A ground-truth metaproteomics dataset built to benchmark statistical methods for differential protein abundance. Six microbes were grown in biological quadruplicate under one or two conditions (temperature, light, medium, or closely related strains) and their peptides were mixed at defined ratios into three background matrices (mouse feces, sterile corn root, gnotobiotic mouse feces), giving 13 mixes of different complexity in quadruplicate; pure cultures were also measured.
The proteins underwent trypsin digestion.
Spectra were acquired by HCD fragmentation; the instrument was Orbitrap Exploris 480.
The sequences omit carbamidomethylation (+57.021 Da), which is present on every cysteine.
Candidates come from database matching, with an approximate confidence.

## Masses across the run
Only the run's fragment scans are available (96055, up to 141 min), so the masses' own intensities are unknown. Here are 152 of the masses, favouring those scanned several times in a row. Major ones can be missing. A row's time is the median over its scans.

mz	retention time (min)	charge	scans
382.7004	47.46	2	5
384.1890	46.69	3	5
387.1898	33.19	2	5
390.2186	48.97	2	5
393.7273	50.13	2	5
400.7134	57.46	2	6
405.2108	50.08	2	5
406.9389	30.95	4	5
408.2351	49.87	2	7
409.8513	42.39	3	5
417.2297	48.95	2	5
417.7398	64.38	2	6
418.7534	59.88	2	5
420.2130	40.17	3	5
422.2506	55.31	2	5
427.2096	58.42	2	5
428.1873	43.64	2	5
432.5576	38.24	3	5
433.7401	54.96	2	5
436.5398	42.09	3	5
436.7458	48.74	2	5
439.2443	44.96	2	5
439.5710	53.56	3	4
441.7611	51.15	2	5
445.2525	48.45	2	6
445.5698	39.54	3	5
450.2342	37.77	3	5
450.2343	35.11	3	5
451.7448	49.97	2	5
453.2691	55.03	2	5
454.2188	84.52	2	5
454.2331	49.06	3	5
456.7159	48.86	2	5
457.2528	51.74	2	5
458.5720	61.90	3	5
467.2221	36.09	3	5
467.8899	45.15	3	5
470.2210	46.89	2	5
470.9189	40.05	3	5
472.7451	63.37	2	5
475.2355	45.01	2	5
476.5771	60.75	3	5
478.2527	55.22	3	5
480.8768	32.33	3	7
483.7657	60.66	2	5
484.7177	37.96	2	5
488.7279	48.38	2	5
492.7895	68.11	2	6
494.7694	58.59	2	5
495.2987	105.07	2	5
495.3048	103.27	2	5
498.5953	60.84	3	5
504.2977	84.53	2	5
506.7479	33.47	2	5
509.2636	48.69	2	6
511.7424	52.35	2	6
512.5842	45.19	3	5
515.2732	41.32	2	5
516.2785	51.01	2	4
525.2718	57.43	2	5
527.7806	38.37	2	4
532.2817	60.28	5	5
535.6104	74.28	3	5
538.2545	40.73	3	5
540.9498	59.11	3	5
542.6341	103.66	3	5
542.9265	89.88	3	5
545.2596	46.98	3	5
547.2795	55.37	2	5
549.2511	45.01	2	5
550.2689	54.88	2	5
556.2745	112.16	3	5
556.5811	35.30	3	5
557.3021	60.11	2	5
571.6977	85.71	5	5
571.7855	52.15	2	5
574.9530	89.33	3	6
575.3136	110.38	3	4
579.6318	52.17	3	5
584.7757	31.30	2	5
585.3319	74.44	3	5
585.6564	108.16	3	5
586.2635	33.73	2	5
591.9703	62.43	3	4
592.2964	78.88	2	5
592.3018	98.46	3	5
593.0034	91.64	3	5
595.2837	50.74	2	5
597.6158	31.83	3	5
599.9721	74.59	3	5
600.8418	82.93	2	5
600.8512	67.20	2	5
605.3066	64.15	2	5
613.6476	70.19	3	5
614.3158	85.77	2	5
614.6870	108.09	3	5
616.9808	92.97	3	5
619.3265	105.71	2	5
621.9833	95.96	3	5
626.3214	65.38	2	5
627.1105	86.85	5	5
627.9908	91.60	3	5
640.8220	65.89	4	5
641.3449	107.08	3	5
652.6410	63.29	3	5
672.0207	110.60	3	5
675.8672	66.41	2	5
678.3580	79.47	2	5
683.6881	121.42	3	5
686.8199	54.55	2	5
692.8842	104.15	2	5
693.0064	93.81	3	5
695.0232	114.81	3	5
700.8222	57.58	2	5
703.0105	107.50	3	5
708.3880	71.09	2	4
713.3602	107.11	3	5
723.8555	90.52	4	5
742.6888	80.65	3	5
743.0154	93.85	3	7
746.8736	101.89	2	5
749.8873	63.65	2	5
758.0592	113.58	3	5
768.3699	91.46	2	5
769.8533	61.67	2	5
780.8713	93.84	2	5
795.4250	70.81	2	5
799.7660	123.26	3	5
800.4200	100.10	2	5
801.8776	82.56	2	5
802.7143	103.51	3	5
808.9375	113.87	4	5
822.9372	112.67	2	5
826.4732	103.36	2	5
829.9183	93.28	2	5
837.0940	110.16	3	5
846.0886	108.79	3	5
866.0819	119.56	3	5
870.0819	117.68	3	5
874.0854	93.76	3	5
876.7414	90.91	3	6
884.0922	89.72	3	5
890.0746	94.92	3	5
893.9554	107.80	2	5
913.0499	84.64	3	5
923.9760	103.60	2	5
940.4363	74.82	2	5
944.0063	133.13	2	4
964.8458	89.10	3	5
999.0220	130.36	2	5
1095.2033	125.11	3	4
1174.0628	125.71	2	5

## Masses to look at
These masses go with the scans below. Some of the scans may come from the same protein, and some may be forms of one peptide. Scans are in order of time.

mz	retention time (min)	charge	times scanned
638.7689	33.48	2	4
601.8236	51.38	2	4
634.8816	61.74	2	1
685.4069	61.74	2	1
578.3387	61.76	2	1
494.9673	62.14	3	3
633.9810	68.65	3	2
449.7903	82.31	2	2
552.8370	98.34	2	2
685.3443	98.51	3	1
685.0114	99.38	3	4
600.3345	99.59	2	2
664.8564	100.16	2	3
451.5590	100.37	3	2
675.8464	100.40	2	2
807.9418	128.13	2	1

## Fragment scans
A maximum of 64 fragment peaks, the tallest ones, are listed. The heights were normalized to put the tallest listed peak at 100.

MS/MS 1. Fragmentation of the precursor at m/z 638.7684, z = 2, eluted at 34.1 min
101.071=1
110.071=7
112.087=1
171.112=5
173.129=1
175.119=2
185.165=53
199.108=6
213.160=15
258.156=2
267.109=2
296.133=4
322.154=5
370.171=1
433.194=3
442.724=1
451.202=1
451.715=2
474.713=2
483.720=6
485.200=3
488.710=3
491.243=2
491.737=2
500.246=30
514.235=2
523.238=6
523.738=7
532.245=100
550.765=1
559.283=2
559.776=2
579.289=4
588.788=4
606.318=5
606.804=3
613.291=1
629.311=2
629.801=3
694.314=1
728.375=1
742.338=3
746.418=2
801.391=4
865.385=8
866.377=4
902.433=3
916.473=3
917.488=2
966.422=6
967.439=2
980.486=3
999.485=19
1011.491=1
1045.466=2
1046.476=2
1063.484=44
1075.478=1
Matched peaks: no assignments
Top hit: unassigned

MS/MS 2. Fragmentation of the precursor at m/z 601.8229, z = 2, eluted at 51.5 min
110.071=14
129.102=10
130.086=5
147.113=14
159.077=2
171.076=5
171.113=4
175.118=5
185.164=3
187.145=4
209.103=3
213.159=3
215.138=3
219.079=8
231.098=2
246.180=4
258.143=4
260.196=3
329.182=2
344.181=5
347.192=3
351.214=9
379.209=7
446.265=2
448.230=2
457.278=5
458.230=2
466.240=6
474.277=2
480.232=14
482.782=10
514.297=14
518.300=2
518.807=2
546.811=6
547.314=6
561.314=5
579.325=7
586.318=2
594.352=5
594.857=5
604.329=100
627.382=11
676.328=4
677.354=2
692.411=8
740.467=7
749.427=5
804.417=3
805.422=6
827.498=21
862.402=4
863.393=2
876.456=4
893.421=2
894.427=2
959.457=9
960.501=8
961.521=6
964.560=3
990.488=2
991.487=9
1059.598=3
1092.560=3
Matched peaks: no assignments
Top hit: no peptide assigned

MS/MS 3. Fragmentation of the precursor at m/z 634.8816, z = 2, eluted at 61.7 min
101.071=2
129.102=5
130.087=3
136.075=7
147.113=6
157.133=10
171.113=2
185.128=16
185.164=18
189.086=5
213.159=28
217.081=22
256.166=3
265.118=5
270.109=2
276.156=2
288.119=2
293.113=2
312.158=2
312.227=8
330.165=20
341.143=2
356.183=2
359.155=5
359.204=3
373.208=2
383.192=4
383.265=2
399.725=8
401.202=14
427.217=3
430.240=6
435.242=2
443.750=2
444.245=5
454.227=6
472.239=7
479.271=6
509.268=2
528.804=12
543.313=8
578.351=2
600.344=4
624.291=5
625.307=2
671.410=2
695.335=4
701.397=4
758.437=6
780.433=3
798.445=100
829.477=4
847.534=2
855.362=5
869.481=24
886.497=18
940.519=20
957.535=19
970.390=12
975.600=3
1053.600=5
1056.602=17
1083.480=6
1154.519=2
Matched peaks: 213.159 (b(2)), 957.535 (y(10)), 886.497 (y(9)), 185.164 (a(2)), 1056.602 (y(11)), 528.804 (y(11)^2), 312.227 (b(3)), 543.313 (y(5)), 758.437 (y(7)), 147.113 (y(1)), 479.271 (y(10)^2), 129.102 (y(1)-H2O), 829.477 (y(8)), 975.600 (b(11)-H2O), 130.087 (y(1)-NH3), 435.242 (y(9)-NH3^2), 276.156 (y(2)), 383.265 (b(4)), 443.750 (y(9)^2), 671.410 (y(6))
Top hit: IVVAGASKPAVEK, very high

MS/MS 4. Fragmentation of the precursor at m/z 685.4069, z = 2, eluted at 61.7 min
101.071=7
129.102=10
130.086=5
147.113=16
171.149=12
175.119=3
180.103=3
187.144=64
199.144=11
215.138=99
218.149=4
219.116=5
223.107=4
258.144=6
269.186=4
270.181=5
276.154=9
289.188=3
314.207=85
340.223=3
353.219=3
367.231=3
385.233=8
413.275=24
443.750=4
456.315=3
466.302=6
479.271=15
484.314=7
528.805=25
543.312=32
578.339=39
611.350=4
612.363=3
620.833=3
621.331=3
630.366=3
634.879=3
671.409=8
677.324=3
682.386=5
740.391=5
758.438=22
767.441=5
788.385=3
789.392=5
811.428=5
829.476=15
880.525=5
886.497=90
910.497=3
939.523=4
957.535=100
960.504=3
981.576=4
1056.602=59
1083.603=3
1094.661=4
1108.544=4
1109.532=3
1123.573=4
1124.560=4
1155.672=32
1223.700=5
Against scan 3, the neutral mass is about 101.05 Da heavier. Shared peaks include scan 3's y(7), y(8), y(9), y(9)^2, y(10), y(10)^2, y(11) and y(11)^2. Moved by the same mass: scan 3's b(2) to 314.207 (b(3) here), b(3) to 413.275 (b(4) here), b(4) to 484.314 (b(5) here).
Matched peaks: 957.535 (y(10)), 215.138 (b(2)), 886.497 (y(9)), 314.207 (b(3)), 187.144 (a(2)), 1056.602 (y(11)), 578.339 (y(12)^2), 543.312 (y(5)), 1155.672 (y(12)), 528.805 (y(11)^2), 413.275 (b(4)), 758.438 (y(7)), 147.113 (y(1)), 829.476 (y(8)), 479.271 (y(10)^2), 171.149 (VV-CO internal), 199.144 (VV internal), 129.102 (y(1)-H2O), 276.154 (y(2)), 671.409 (y(6)), 484.314 (b(5)), 466.302 (b(5)-H2O), 258.144 (y(2)-H2O), 270.181 (VVA internal), 130.086 (y(1)-NH3), 1223.700 (b(13)), 443.750 (y(9)^2), 1094.661 (b(12)), 939.523 (y(10)-H2O), 456.315 (a(5)), 634.879 (y(13)^2)
Top hit: TIVVAGASKPAVEK, very high

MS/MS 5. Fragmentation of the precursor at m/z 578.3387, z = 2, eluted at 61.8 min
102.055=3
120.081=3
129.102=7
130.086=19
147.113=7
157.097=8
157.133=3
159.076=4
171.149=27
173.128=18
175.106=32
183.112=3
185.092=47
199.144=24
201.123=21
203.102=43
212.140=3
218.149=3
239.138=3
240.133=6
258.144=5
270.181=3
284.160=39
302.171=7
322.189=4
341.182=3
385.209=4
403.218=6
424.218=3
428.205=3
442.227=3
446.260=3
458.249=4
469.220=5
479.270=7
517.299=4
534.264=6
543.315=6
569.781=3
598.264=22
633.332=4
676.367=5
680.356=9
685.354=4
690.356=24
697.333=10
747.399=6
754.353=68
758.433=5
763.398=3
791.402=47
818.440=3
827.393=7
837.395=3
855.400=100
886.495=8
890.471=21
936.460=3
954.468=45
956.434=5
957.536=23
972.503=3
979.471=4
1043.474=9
Compared with scan 3, this peptide measures about 113.09 Da lighter. Shared peaks include scan 3's y(1), y(5), y(7), y(9), y(10) and y(10)^2. Moved by the same mass: that scan's b(3) to 199.144 (b(2) here), b(4) to 270.181 (b(3) here).
Matched peaks: 171.149 (a(2)), 199.144 (b(2)), 957.536 (y(10)), 130.086 (y(1)-NH3), 886.495 (y(9)), 479.270 (y(10)^2), 129.102 (y(1)-H2O), 147.113 (y(1)), 543.315 (y(5)), 258.144 (y(2)-H2O), 758.433 (y(7)), 102.055 (imm E), 446.260 (y(4)), 270.181 (b(3))
Top hit: VVAGASKPAVEK, very high

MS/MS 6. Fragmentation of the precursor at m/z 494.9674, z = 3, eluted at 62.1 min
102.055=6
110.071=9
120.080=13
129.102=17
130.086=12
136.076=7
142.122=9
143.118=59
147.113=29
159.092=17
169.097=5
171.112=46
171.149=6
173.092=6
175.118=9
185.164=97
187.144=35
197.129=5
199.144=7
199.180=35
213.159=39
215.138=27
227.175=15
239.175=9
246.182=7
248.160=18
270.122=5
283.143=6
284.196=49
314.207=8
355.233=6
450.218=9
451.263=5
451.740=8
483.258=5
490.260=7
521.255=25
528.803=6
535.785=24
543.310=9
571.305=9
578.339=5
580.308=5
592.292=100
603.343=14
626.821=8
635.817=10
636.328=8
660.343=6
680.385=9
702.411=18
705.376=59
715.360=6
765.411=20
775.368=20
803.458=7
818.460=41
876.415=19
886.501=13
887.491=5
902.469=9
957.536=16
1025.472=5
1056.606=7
Against scan 4, this peptide measures about 113.08 Da heavier. Shared peaks include scan 4's y(1), y(5), y(9), y(10), y(11), y(11)^2 and y(12)^2.
Matched peaks: 187.144 (a(2)), 147.113 (y(1)), 215.138 (b(2)), 129.102 (y(1)-H2O), 957.536 (y(10)), 886.501 (y(9)), 130.086 (y(1)-NH3), 543.310 (y(5)), 1056.606 (y(11)), 528.803 (y(11)^2), 102.055 (imm E), 578.339 (y(12)^2), 197.129 (b(2)-H2O)
Top hit: ITIVVAGASKPAVEK, high
Apparently also in the isolation window: GILIAASDTK, 2+, precursor 494.79. Ions: 171.112 (b(2)), 248.160 (y(2)), 284.196 (b(3)), 450.218 (y(4)), 521.255 (y(5)), 592.292 (y(6)), 705.376 (y(7)), 818.460 (y(8))

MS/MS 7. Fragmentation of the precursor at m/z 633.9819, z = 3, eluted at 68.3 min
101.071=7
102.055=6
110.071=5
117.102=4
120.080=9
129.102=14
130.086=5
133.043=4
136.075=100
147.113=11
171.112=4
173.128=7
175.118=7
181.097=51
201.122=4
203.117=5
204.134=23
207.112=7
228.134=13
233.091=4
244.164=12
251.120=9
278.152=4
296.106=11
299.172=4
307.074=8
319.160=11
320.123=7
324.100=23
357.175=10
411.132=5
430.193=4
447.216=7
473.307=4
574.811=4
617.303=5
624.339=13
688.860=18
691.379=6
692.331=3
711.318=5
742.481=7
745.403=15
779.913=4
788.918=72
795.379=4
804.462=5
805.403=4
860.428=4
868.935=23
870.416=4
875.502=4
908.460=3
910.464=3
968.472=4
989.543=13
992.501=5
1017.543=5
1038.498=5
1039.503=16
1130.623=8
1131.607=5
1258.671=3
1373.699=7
Matched peaks: 136.075 (imm Y), 788.918 (y(14)^2), 324.100 (b(2)), 868.935 (y(15)^2), 204.134 (y(2)), 688.860 (y(12)^2), 745.403 (y(13)^2), 129.102 (y(1)-H2O), 624.339 (y(11)^2), 147.113 (y(1)), 319.160 (y(3)), 296.106 (a(2)), 357.175 (IQD internal), 101.071 (imm Q), 173.128 (SI-CO internal), 447.216 (y(4)), 102.055 (imm E), 992.501 (y(9)), 130.086 (y(1)-NH3), 411.132 (b(3)), 430.193 (y(4)-NH3), 779.913 (y(14)-H2O^2), 860.428 (y(15)-NH3^2), 201.122 (SI internal), 133.043 (imm C(cam)), 574.811 (y(10)^2)
Top hit: YCSIEVRPTYAIQDGK, very high
Apparently also in the isolation window: FMNAIMLDGKK, 2+, precursor 634.33. Ions: 691.379 (y(6)), 804.462 (y(7)), 875.502 (y(8)), 989.543 (y(9))

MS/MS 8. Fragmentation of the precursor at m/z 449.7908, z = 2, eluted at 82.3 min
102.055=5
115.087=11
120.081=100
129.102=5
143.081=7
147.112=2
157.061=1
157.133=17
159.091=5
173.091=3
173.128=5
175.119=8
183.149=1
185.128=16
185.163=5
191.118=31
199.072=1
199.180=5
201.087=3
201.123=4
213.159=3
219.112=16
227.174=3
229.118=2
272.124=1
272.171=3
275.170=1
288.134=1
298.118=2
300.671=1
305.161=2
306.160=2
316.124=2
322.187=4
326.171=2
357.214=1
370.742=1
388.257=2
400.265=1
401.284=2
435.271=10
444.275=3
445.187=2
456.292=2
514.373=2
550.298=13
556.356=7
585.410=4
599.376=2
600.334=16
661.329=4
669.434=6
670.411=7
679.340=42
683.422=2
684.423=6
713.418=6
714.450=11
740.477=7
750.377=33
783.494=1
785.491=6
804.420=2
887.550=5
Matched peaks: 157.133 (a(2)), 185.128 (b(2)), 714.450 (y(6)), 175.119 (y(1)), 785.491 (y(7)), 102.055 (imm E), 585.410 (y(5)), 514.373 (y(4)), 401.284 (y(3))
Top hit: LAEALLLR, low; IAELLIAR, very low
Apparently also in the isolation window: AAEWFALGVKPR, 3+, precursor 448.92. Ions: 143.081 (b(2)), 272.124 (b(3)), 272.171 (y(2)), 400.265 (y(3)), 556.356 (y(5)), 740.477 (y(7)), 887.550 (y(8))

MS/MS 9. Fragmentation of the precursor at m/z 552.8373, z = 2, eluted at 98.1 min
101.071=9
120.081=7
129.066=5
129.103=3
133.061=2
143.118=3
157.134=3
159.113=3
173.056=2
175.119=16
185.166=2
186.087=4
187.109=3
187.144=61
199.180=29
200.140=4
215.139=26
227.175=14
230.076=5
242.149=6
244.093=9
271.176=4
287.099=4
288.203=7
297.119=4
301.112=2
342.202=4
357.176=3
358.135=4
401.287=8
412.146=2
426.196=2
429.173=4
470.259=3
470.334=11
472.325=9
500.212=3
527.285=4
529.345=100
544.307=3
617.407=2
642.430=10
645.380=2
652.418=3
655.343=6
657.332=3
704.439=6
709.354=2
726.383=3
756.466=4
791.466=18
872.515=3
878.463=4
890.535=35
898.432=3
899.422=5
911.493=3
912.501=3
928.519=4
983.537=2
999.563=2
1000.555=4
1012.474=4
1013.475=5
Matched peaks: 187.144 (a(2)), 890.535 (y(8)), 215.139 (b(2)), 791.466 (y(7)), 470.334 (y(4)), 120.081 (imm F), 704.439 (y(6)), 470.259 (b(5)-H2O), 872.515 (y(8)-H2O), 129.103 (y(1)-H2O), 617.407 (y(5))
Top hit: TIVSSFPILK, very high
Apparently also in the isolation window: LLDQGQAGDNIGALIR, 3+, precursor 551.97. Ions: 175.119 (y(1)), 227.175 (b(2)), 288.203 (y(2)), 342.202 (b(3)), 401.287 (y(3)), 472.325 (y(4)), 527.285 (b(5)), 529.345 (y(5)), 642.430 (y(6)), 655.343 (b(6)), 726.383 (b(7)), 898.432 (b(9)), 928.519 (y(9)), 999.563 (y(10)), 1012.474 (b(10))

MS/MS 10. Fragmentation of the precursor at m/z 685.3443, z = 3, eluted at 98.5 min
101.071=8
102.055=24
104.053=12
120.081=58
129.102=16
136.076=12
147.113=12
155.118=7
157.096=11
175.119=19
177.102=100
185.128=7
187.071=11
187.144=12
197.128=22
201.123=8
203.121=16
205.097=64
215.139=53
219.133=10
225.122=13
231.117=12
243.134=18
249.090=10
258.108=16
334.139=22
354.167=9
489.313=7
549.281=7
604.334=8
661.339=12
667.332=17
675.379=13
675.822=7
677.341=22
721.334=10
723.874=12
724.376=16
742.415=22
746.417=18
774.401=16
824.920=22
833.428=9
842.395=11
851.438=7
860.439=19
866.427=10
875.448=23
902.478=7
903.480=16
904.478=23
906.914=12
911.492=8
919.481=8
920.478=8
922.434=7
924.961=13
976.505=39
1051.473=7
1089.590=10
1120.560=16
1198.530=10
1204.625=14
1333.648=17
Matched peaks: 177.102 (a(2)), 205.097 (b(2)), 120.081 (imm F), 215.139 (TI internal), 976.505 (y(9)), 102.055 (imm E), 875.448 (y(8)), 197.128 (TI-H2O internal), 334.139 (b(3)), 824.920 (y(15)^2), 860.439 (y(16)^2), 175.119 (y(1)), 243.134 (IE internal), 746.417 (y(7)), 667.332 (y(12)^2), 1333.648 (y(12)), 258.108 (AAD internal), 724.376 (y(13)^2 13C), 774.401 (y(14)^2), 1204.625 (y(11)), 675.379 (y(6)), 924.961 (y(17)^2), 225.122 (IE-H2O internal), 187.144 (TI-CO internal), 723.874 (y(13)^2), 187.071 (AD internal), 1089.590 (y(10)), 604.334 (y(5)), 851.438 (y(16)-H2O^2), 489.313 (y(4))
Top hit: GFEATTIEDITEAADVSKR isolated at M+1, very high

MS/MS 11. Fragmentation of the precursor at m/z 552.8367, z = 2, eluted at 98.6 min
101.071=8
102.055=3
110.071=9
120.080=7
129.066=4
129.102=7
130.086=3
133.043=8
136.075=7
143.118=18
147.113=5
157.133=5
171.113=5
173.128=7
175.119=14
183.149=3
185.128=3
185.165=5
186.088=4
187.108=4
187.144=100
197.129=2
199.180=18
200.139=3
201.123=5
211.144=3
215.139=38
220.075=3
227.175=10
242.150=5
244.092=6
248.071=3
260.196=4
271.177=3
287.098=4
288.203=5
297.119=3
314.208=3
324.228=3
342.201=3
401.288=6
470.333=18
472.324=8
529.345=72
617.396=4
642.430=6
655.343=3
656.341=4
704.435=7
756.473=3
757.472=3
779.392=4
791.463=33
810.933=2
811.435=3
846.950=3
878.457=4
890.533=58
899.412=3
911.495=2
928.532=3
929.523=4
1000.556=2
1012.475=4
Same precursor as scan 9 and at about the same time. Recurring here: scan 9's b(2), y(4), y(5), y(6), y(7) and y(8).
Matched peaks: 187.144 (a(2)), 890.533 (y(8)), 215.139 (b(2)), 791.463 (y(7)), 470.333 (y(4)), 129.102 (y(1)-H2O), 704.435 (y(6)), 120.080 (imm F), 147.113 (y(1)), 617.396 (y(5)), 260.196 (y(2)), 187.108 (VS internal), 314.208 (b(3)), 211.144 (PI internal), 130.086 (y(1)-NH3), 183.149 (PI-CO internal), 324.228 (PIL internal), 197.129 (b(2)-H2O)
Top hit: TIVSSFPILK, very high
Apparently also in the isolation window: LLDQGQAGDNIGALIR, 3+, precursor 551.97. Ions: 175.119 (y(1)), 227.175 (b(2)), 288.203 (y(2)), 342.201 (b(3)), 401.288 (y(3)), 472.324 (y(4)), 529.345 (y(5)), 642.430 (y(6)), 655.343 (b(6)), 756.473 (y(7))

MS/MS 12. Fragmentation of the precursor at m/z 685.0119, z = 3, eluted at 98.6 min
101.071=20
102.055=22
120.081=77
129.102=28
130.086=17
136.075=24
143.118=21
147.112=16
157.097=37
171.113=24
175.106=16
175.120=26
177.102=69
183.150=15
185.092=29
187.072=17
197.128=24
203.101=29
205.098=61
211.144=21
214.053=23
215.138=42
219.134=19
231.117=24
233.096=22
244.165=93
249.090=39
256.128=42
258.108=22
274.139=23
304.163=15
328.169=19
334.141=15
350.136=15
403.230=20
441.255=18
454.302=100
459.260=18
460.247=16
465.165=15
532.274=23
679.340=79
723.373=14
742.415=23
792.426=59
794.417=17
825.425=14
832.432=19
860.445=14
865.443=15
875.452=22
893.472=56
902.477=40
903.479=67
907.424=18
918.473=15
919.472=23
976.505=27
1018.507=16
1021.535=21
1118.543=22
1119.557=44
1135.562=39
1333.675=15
Matched peaks: 679.340 (y(5)), 120.081 (imm F), 792.426 (y(6)), 893.472 (y(7)), 256.128 (b(3)-H2O), 1135.562 (y(9)), 185.092 (b(2)-H2O), 203.101 (b(2)), 175.120 (y(1)), 274.139 (b(3)), 532.274 (y(4)), 875.452 (y(7)-H2O), 1118.543 (y(9)-NH3), 102.055 (imm E), 1021.535 (y(8)), 403.230 (y(3)), 101.071 (imm Q), 175.106 (a(2)), 460.247 (b(5)), 304.163 (y(2))
Top hit: TTAVSDAGLTNQTLFEVER isolated at M+1, high

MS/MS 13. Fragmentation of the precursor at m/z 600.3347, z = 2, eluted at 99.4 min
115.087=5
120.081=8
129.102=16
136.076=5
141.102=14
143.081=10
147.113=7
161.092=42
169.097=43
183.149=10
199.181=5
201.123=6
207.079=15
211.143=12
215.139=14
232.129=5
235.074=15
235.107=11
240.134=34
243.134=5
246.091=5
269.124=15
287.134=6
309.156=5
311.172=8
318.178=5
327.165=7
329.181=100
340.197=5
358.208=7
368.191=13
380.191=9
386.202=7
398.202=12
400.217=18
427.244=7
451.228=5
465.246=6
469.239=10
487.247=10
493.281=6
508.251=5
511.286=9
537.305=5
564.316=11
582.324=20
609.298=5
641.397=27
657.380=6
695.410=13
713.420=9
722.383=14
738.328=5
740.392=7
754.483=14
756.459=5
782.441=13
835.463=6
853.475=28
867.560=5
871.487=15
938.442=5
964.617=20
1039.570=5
Matched peaks: 329.181 (y(4)), 169.097 (AP internal), 161.092 (y(2)), 240.134 (APA internal), 853.475 (b(10)-H2O), 582.324 (b(7)-H2O), 400.217 (y(5)), 871.487 (b(10)), 269.124 (b(4)-H2O), 141.102 (AP-CO internal), 215.139 (TL internal), 782.441 (b(9)-H2O), 368.191 (b(5)-H2O), 695.410 (b(8)-H2O), 469.239 (b(6)-H2O), 143.081 (y(2)-H2O), 487.247 (b(6)), 713.420 (b(8)), 311.172 (y(4)-H2O), 386.202 (b(5)), 327.165 (SAPA internal), 358.208 (a(5)), 287.134 (b(4)), 201.123 (TV internal), 1039.570 (b(12)), 232.129 (y(3))
Top hit: AGGTVTLLSAPAAA, very high

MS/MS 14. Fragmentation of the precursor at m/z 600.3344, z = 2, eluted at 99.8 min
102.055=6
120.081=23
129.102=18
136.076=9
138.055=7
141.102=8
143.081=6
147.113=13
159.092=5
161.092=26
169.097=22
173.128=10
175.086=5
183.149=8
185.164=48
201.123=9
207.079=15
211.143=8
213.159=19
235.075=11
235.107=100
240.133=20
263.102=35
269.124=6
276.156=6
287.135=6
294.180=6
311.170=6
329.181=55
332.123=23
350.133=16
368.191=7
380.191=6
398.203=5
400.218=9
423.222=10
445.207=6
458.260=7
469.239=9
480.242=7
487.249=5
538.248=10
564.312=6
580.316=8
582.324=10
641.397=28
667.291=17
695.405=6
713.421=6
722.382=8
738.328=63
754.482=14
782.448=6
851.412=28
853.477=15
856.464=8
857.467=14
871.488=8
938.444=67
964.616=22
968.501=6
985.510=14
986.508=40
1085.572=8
Same precursor as scan 13 and at about the same time. The peaks in common include scan 13's b(4), b(6), b(8), b(10), y(2), y(4) and y(5).
Matched peaks: 329.181 (y(4)), 161.092 (y(2)), 853.477 (b(10)-H2O), 582.324 (b(7)-H2O), 469.239 (b(6)-H2O), 400.218 (y(5)), 871.488 (b(10)), 368.191 (b(5)-H2O), 713.421 (b(8)), 695.405 (b(8)-H2O), 269.124 (b(4)-H2O), 287.135 (b(4)), 311.170 (y(4)-H2O), 143.081 (y(2)-H2O), 487.249 (b(6))
Top hit: AGGTVTLLSAPAAA, high

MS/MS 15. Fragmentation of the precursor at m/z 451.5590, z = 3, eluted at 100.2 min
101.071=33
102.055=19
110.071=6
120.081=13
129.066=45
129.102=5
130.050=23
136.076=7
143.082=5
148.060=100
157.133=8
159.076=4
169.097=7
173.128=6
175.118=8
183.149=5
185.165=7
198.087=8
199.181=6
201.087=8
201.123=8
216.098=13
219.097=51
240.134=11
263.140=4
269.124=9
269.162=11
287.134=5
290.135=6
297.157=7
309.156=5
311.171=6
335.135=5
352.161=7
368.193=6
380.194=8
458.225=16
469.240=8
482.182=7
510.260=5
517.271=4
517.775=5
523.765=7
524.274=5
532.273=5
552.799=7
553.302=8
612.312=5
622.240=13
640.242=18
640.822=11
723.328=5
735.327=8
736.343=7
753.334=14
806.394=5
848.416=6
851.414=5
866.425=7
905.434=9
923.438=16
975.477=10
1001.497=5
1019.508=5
Matched peaks: no assignments
Top hit: unidentified

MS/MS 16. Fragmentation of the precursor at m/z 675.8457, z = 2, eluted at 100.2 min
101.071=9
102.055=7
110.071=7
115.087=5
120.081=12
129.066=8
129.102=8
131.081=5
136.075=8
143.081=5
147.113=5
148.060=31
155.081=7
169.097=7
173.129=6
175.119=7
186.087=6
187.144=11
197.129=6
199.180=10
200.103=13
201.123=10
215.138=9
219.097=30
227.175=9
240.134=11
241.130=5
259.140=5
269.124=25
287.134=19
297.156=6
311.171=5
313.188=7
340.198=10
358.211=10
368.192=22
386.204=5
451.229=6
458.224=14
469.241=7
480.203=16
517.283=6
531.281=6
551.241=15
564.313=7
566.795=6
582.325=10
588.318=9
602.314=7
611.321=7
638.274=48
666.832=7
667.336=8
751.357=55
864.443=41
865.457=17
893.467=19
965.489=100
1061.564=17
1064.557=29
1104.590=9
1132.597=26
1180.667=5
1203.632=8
Matched peaks: no assignments
Top hit: unknown

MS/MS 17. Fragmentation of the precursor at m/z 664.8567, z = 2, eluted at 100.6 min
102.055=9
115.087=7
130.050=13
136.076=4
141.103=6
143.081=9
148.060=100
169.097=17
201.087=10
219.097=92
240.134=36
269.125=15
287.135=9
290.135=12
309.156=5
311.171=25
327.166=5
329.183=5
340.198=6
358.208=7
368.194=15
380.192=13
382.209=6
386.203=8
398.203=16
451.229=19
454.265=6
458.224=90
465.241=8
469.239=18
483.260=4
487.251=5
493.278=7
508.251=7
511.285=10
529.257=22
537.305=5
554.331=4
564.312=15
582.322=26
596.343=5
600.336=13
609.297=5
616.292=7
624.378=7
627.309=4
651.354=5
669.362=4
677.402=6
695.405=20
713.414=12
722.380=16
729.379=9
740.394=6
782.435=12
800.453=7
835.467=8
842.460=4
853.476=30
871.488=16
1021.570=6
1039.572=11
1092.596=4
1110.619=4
Compared with scan 13, this peptide measures about 129.04 Da heavier. Recurring here: that scan's b(4), b(5), b(6), b(8), b(10) and b(12). Moved by the same mass: scan 13's y(2) to 290.135 (y(3) here), y(4) to 458.224 (y(5) here), y(5) to 529.257 (y(6) here).
Matched peaks: 148.060 (y(1)), 219.097 (y(2)), 458.224 (y(5)), 240.134 (APA internal), 853.476 (b(10)-H2O), 582.322 (b(7)-H2O), 311.171 (APAA internal), 529.257 (y(6)), 695.405 (b(8)-H2O), 469.239 (b(6)-H2O), 169.097 (AP internal), 871.488 (b(10)), 368.194 (b(5)-H2O), 269.125 (b(4)-H2O), 600.336 (b(7)), 130.050 (y(1)-H2O), 713.414 (b(8)), 290.135 (y(3)), 782.435 (b(9)-H2O), 1039.572 (b(12)), 201.087 (y(2)-H2O), 102.055 (imm E), 729.379 (y(8)), 287.135 (b(4)), 143.081 (AA internal), 386.203 (b(5)), 616.292 (y(7)), 800.453 (b(9)), 115.087 (AA-CO internal), 358.208 (a(5)), 141.103 (AP-CO internal), 1021.570 (b(12)-H2O), 327.166 (SAPA internal), 487.251 (b(6)), 1110.619 (b(13)), 842.460 (y(9)), 1092.596 (b(13)-H2O)
Top hit: AGGTVTLLSAPAAAE, very high

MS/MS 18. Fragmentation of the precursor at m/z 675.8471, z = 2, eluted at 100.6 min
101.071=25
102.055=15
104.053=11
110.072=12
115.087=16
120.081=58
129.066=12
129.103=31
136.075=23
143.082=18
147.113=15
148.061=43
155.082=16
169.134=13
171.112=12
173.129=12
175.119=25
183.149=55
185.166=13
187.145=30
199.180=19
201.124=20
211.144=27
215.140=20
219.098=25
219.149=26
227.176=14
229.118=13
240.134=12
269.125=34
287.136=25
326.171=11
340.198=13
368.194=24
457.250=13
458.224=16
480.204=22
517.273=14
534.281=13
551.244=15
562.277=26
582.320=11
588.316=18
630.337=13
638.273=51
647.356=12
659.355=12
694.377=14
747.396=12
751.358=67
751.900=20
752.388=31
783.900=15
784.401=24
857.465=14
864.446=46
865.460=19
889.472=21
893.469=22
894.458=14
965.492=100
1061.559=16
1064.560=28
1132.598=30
Matched peaks: no assignments
Top hit: no reliable match

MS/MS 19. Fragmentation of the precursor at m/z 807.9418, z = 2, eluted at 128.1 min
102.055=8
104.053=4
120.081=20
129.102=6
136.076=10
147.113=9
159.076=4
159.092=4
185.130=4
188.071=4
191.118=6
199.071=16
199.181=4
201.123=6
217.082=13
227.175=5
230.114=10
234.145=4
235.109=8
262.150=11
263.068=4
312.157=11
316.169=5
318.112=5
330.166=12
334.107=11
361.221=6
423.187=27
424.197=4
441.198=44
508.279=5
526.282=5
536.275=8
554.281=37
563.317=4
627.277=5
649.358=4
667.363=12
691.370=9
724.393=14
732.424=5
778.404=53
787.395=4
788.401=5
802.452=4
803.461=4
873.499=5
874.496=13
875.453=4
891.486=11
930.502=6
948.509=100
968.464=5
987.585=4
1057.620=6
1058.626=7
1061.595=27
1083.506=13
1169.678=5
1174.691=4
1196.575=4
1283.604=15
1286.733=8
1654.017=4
Matched peaks: 948.509 (y(9)), 778.404 (y(7)), 441.198 (b(4)), 554.281 (b(5)), 423.187 (b(4)-H2O), 1061.595 (y(10)), 199.071 (SE-H2O internal), 724.393 (b(7)), 217.082 (SE internal), 330.166 (LSE internal), 667.363 (b(6)), 312.157 (b(3)), 262.150 (y(2)), 891.486 (y(8)), 230.114 (QT internal), 691.370 (y(6)), 536.275 (b(5)-H2O), 102.055 (imm E), 361.221 (y(3)), 201.123 (LS internal), 930.502 (y(9)-H2O), 227.175 (LL internal), 563.317 (y(5)), 1174.691 (y(11)), 199.181 (LL-CO internal), 649.358 (b(6)-H2O)
Top hit: [-17.0265]-QLSELLGLSQTTVSR, very high

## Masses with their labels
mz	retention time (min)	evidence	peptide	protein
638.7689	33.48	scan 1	unlabelled	-
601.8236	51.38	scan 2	unlabelled	-
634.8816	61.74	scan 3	IVVAGASKPAVEK	rplO
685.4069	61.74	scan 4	TIVVAGASKPAVEK	rplO
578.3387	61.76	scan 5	VVAGASKPAVEK	rplO
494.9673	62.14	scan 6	ITIVVAGASKPAVEK	rplO
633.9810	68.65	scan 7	YCSIEVRPTYAIQDGK	Conserved hypothetical DGPF domain protein (Q1MJ90)
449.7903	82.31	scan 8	LAEALLLR (uncertain)	TetR family transcriptional regulator (Q1MM37), if the peptide is right
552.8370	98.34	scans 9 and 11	TIVSSFPILK	Conserved hypothetical DGPF domain protein (Q1MJ90)
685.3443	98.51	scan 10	GFEATTIEDITEAADVSKR isolated at M+1	TetR family transcriptional regulator (Q1MM37)
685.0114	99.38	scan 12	TTAVSDAGLTNQTLFEVER isolated at M+1	repAp7a
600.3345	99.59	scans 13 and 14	AGGTVTLLSAPAAA	rplO
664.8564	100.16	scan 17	AGGTVTLLSAPAAAE	rplO
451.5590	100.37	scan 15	unlabelled	-
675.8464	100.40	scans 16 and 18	unlabelled	-
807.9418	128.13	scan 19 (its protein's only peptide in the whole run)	[-17.0265]-QLSELLGLSQTTVSR	aglR (rests on one peptide)

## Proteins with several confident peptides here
- Scans 3, 4, 5, 6, 13, 14 and 17: 6 peptides of Large ribosomal subunit protein uL15 (rplO, Q1MIC2, Rhizobium johnstonii). These scans cover residues 126-140 and 144-158 of its 158 residues.
- Scans 7, 9 and 11: 2 peptides of Conserved hypothetical DGPF domain protein (RL1475, Q1MJ90, Rhizobium johnstonii). These scans cover residues 94-119 of its 119 residues.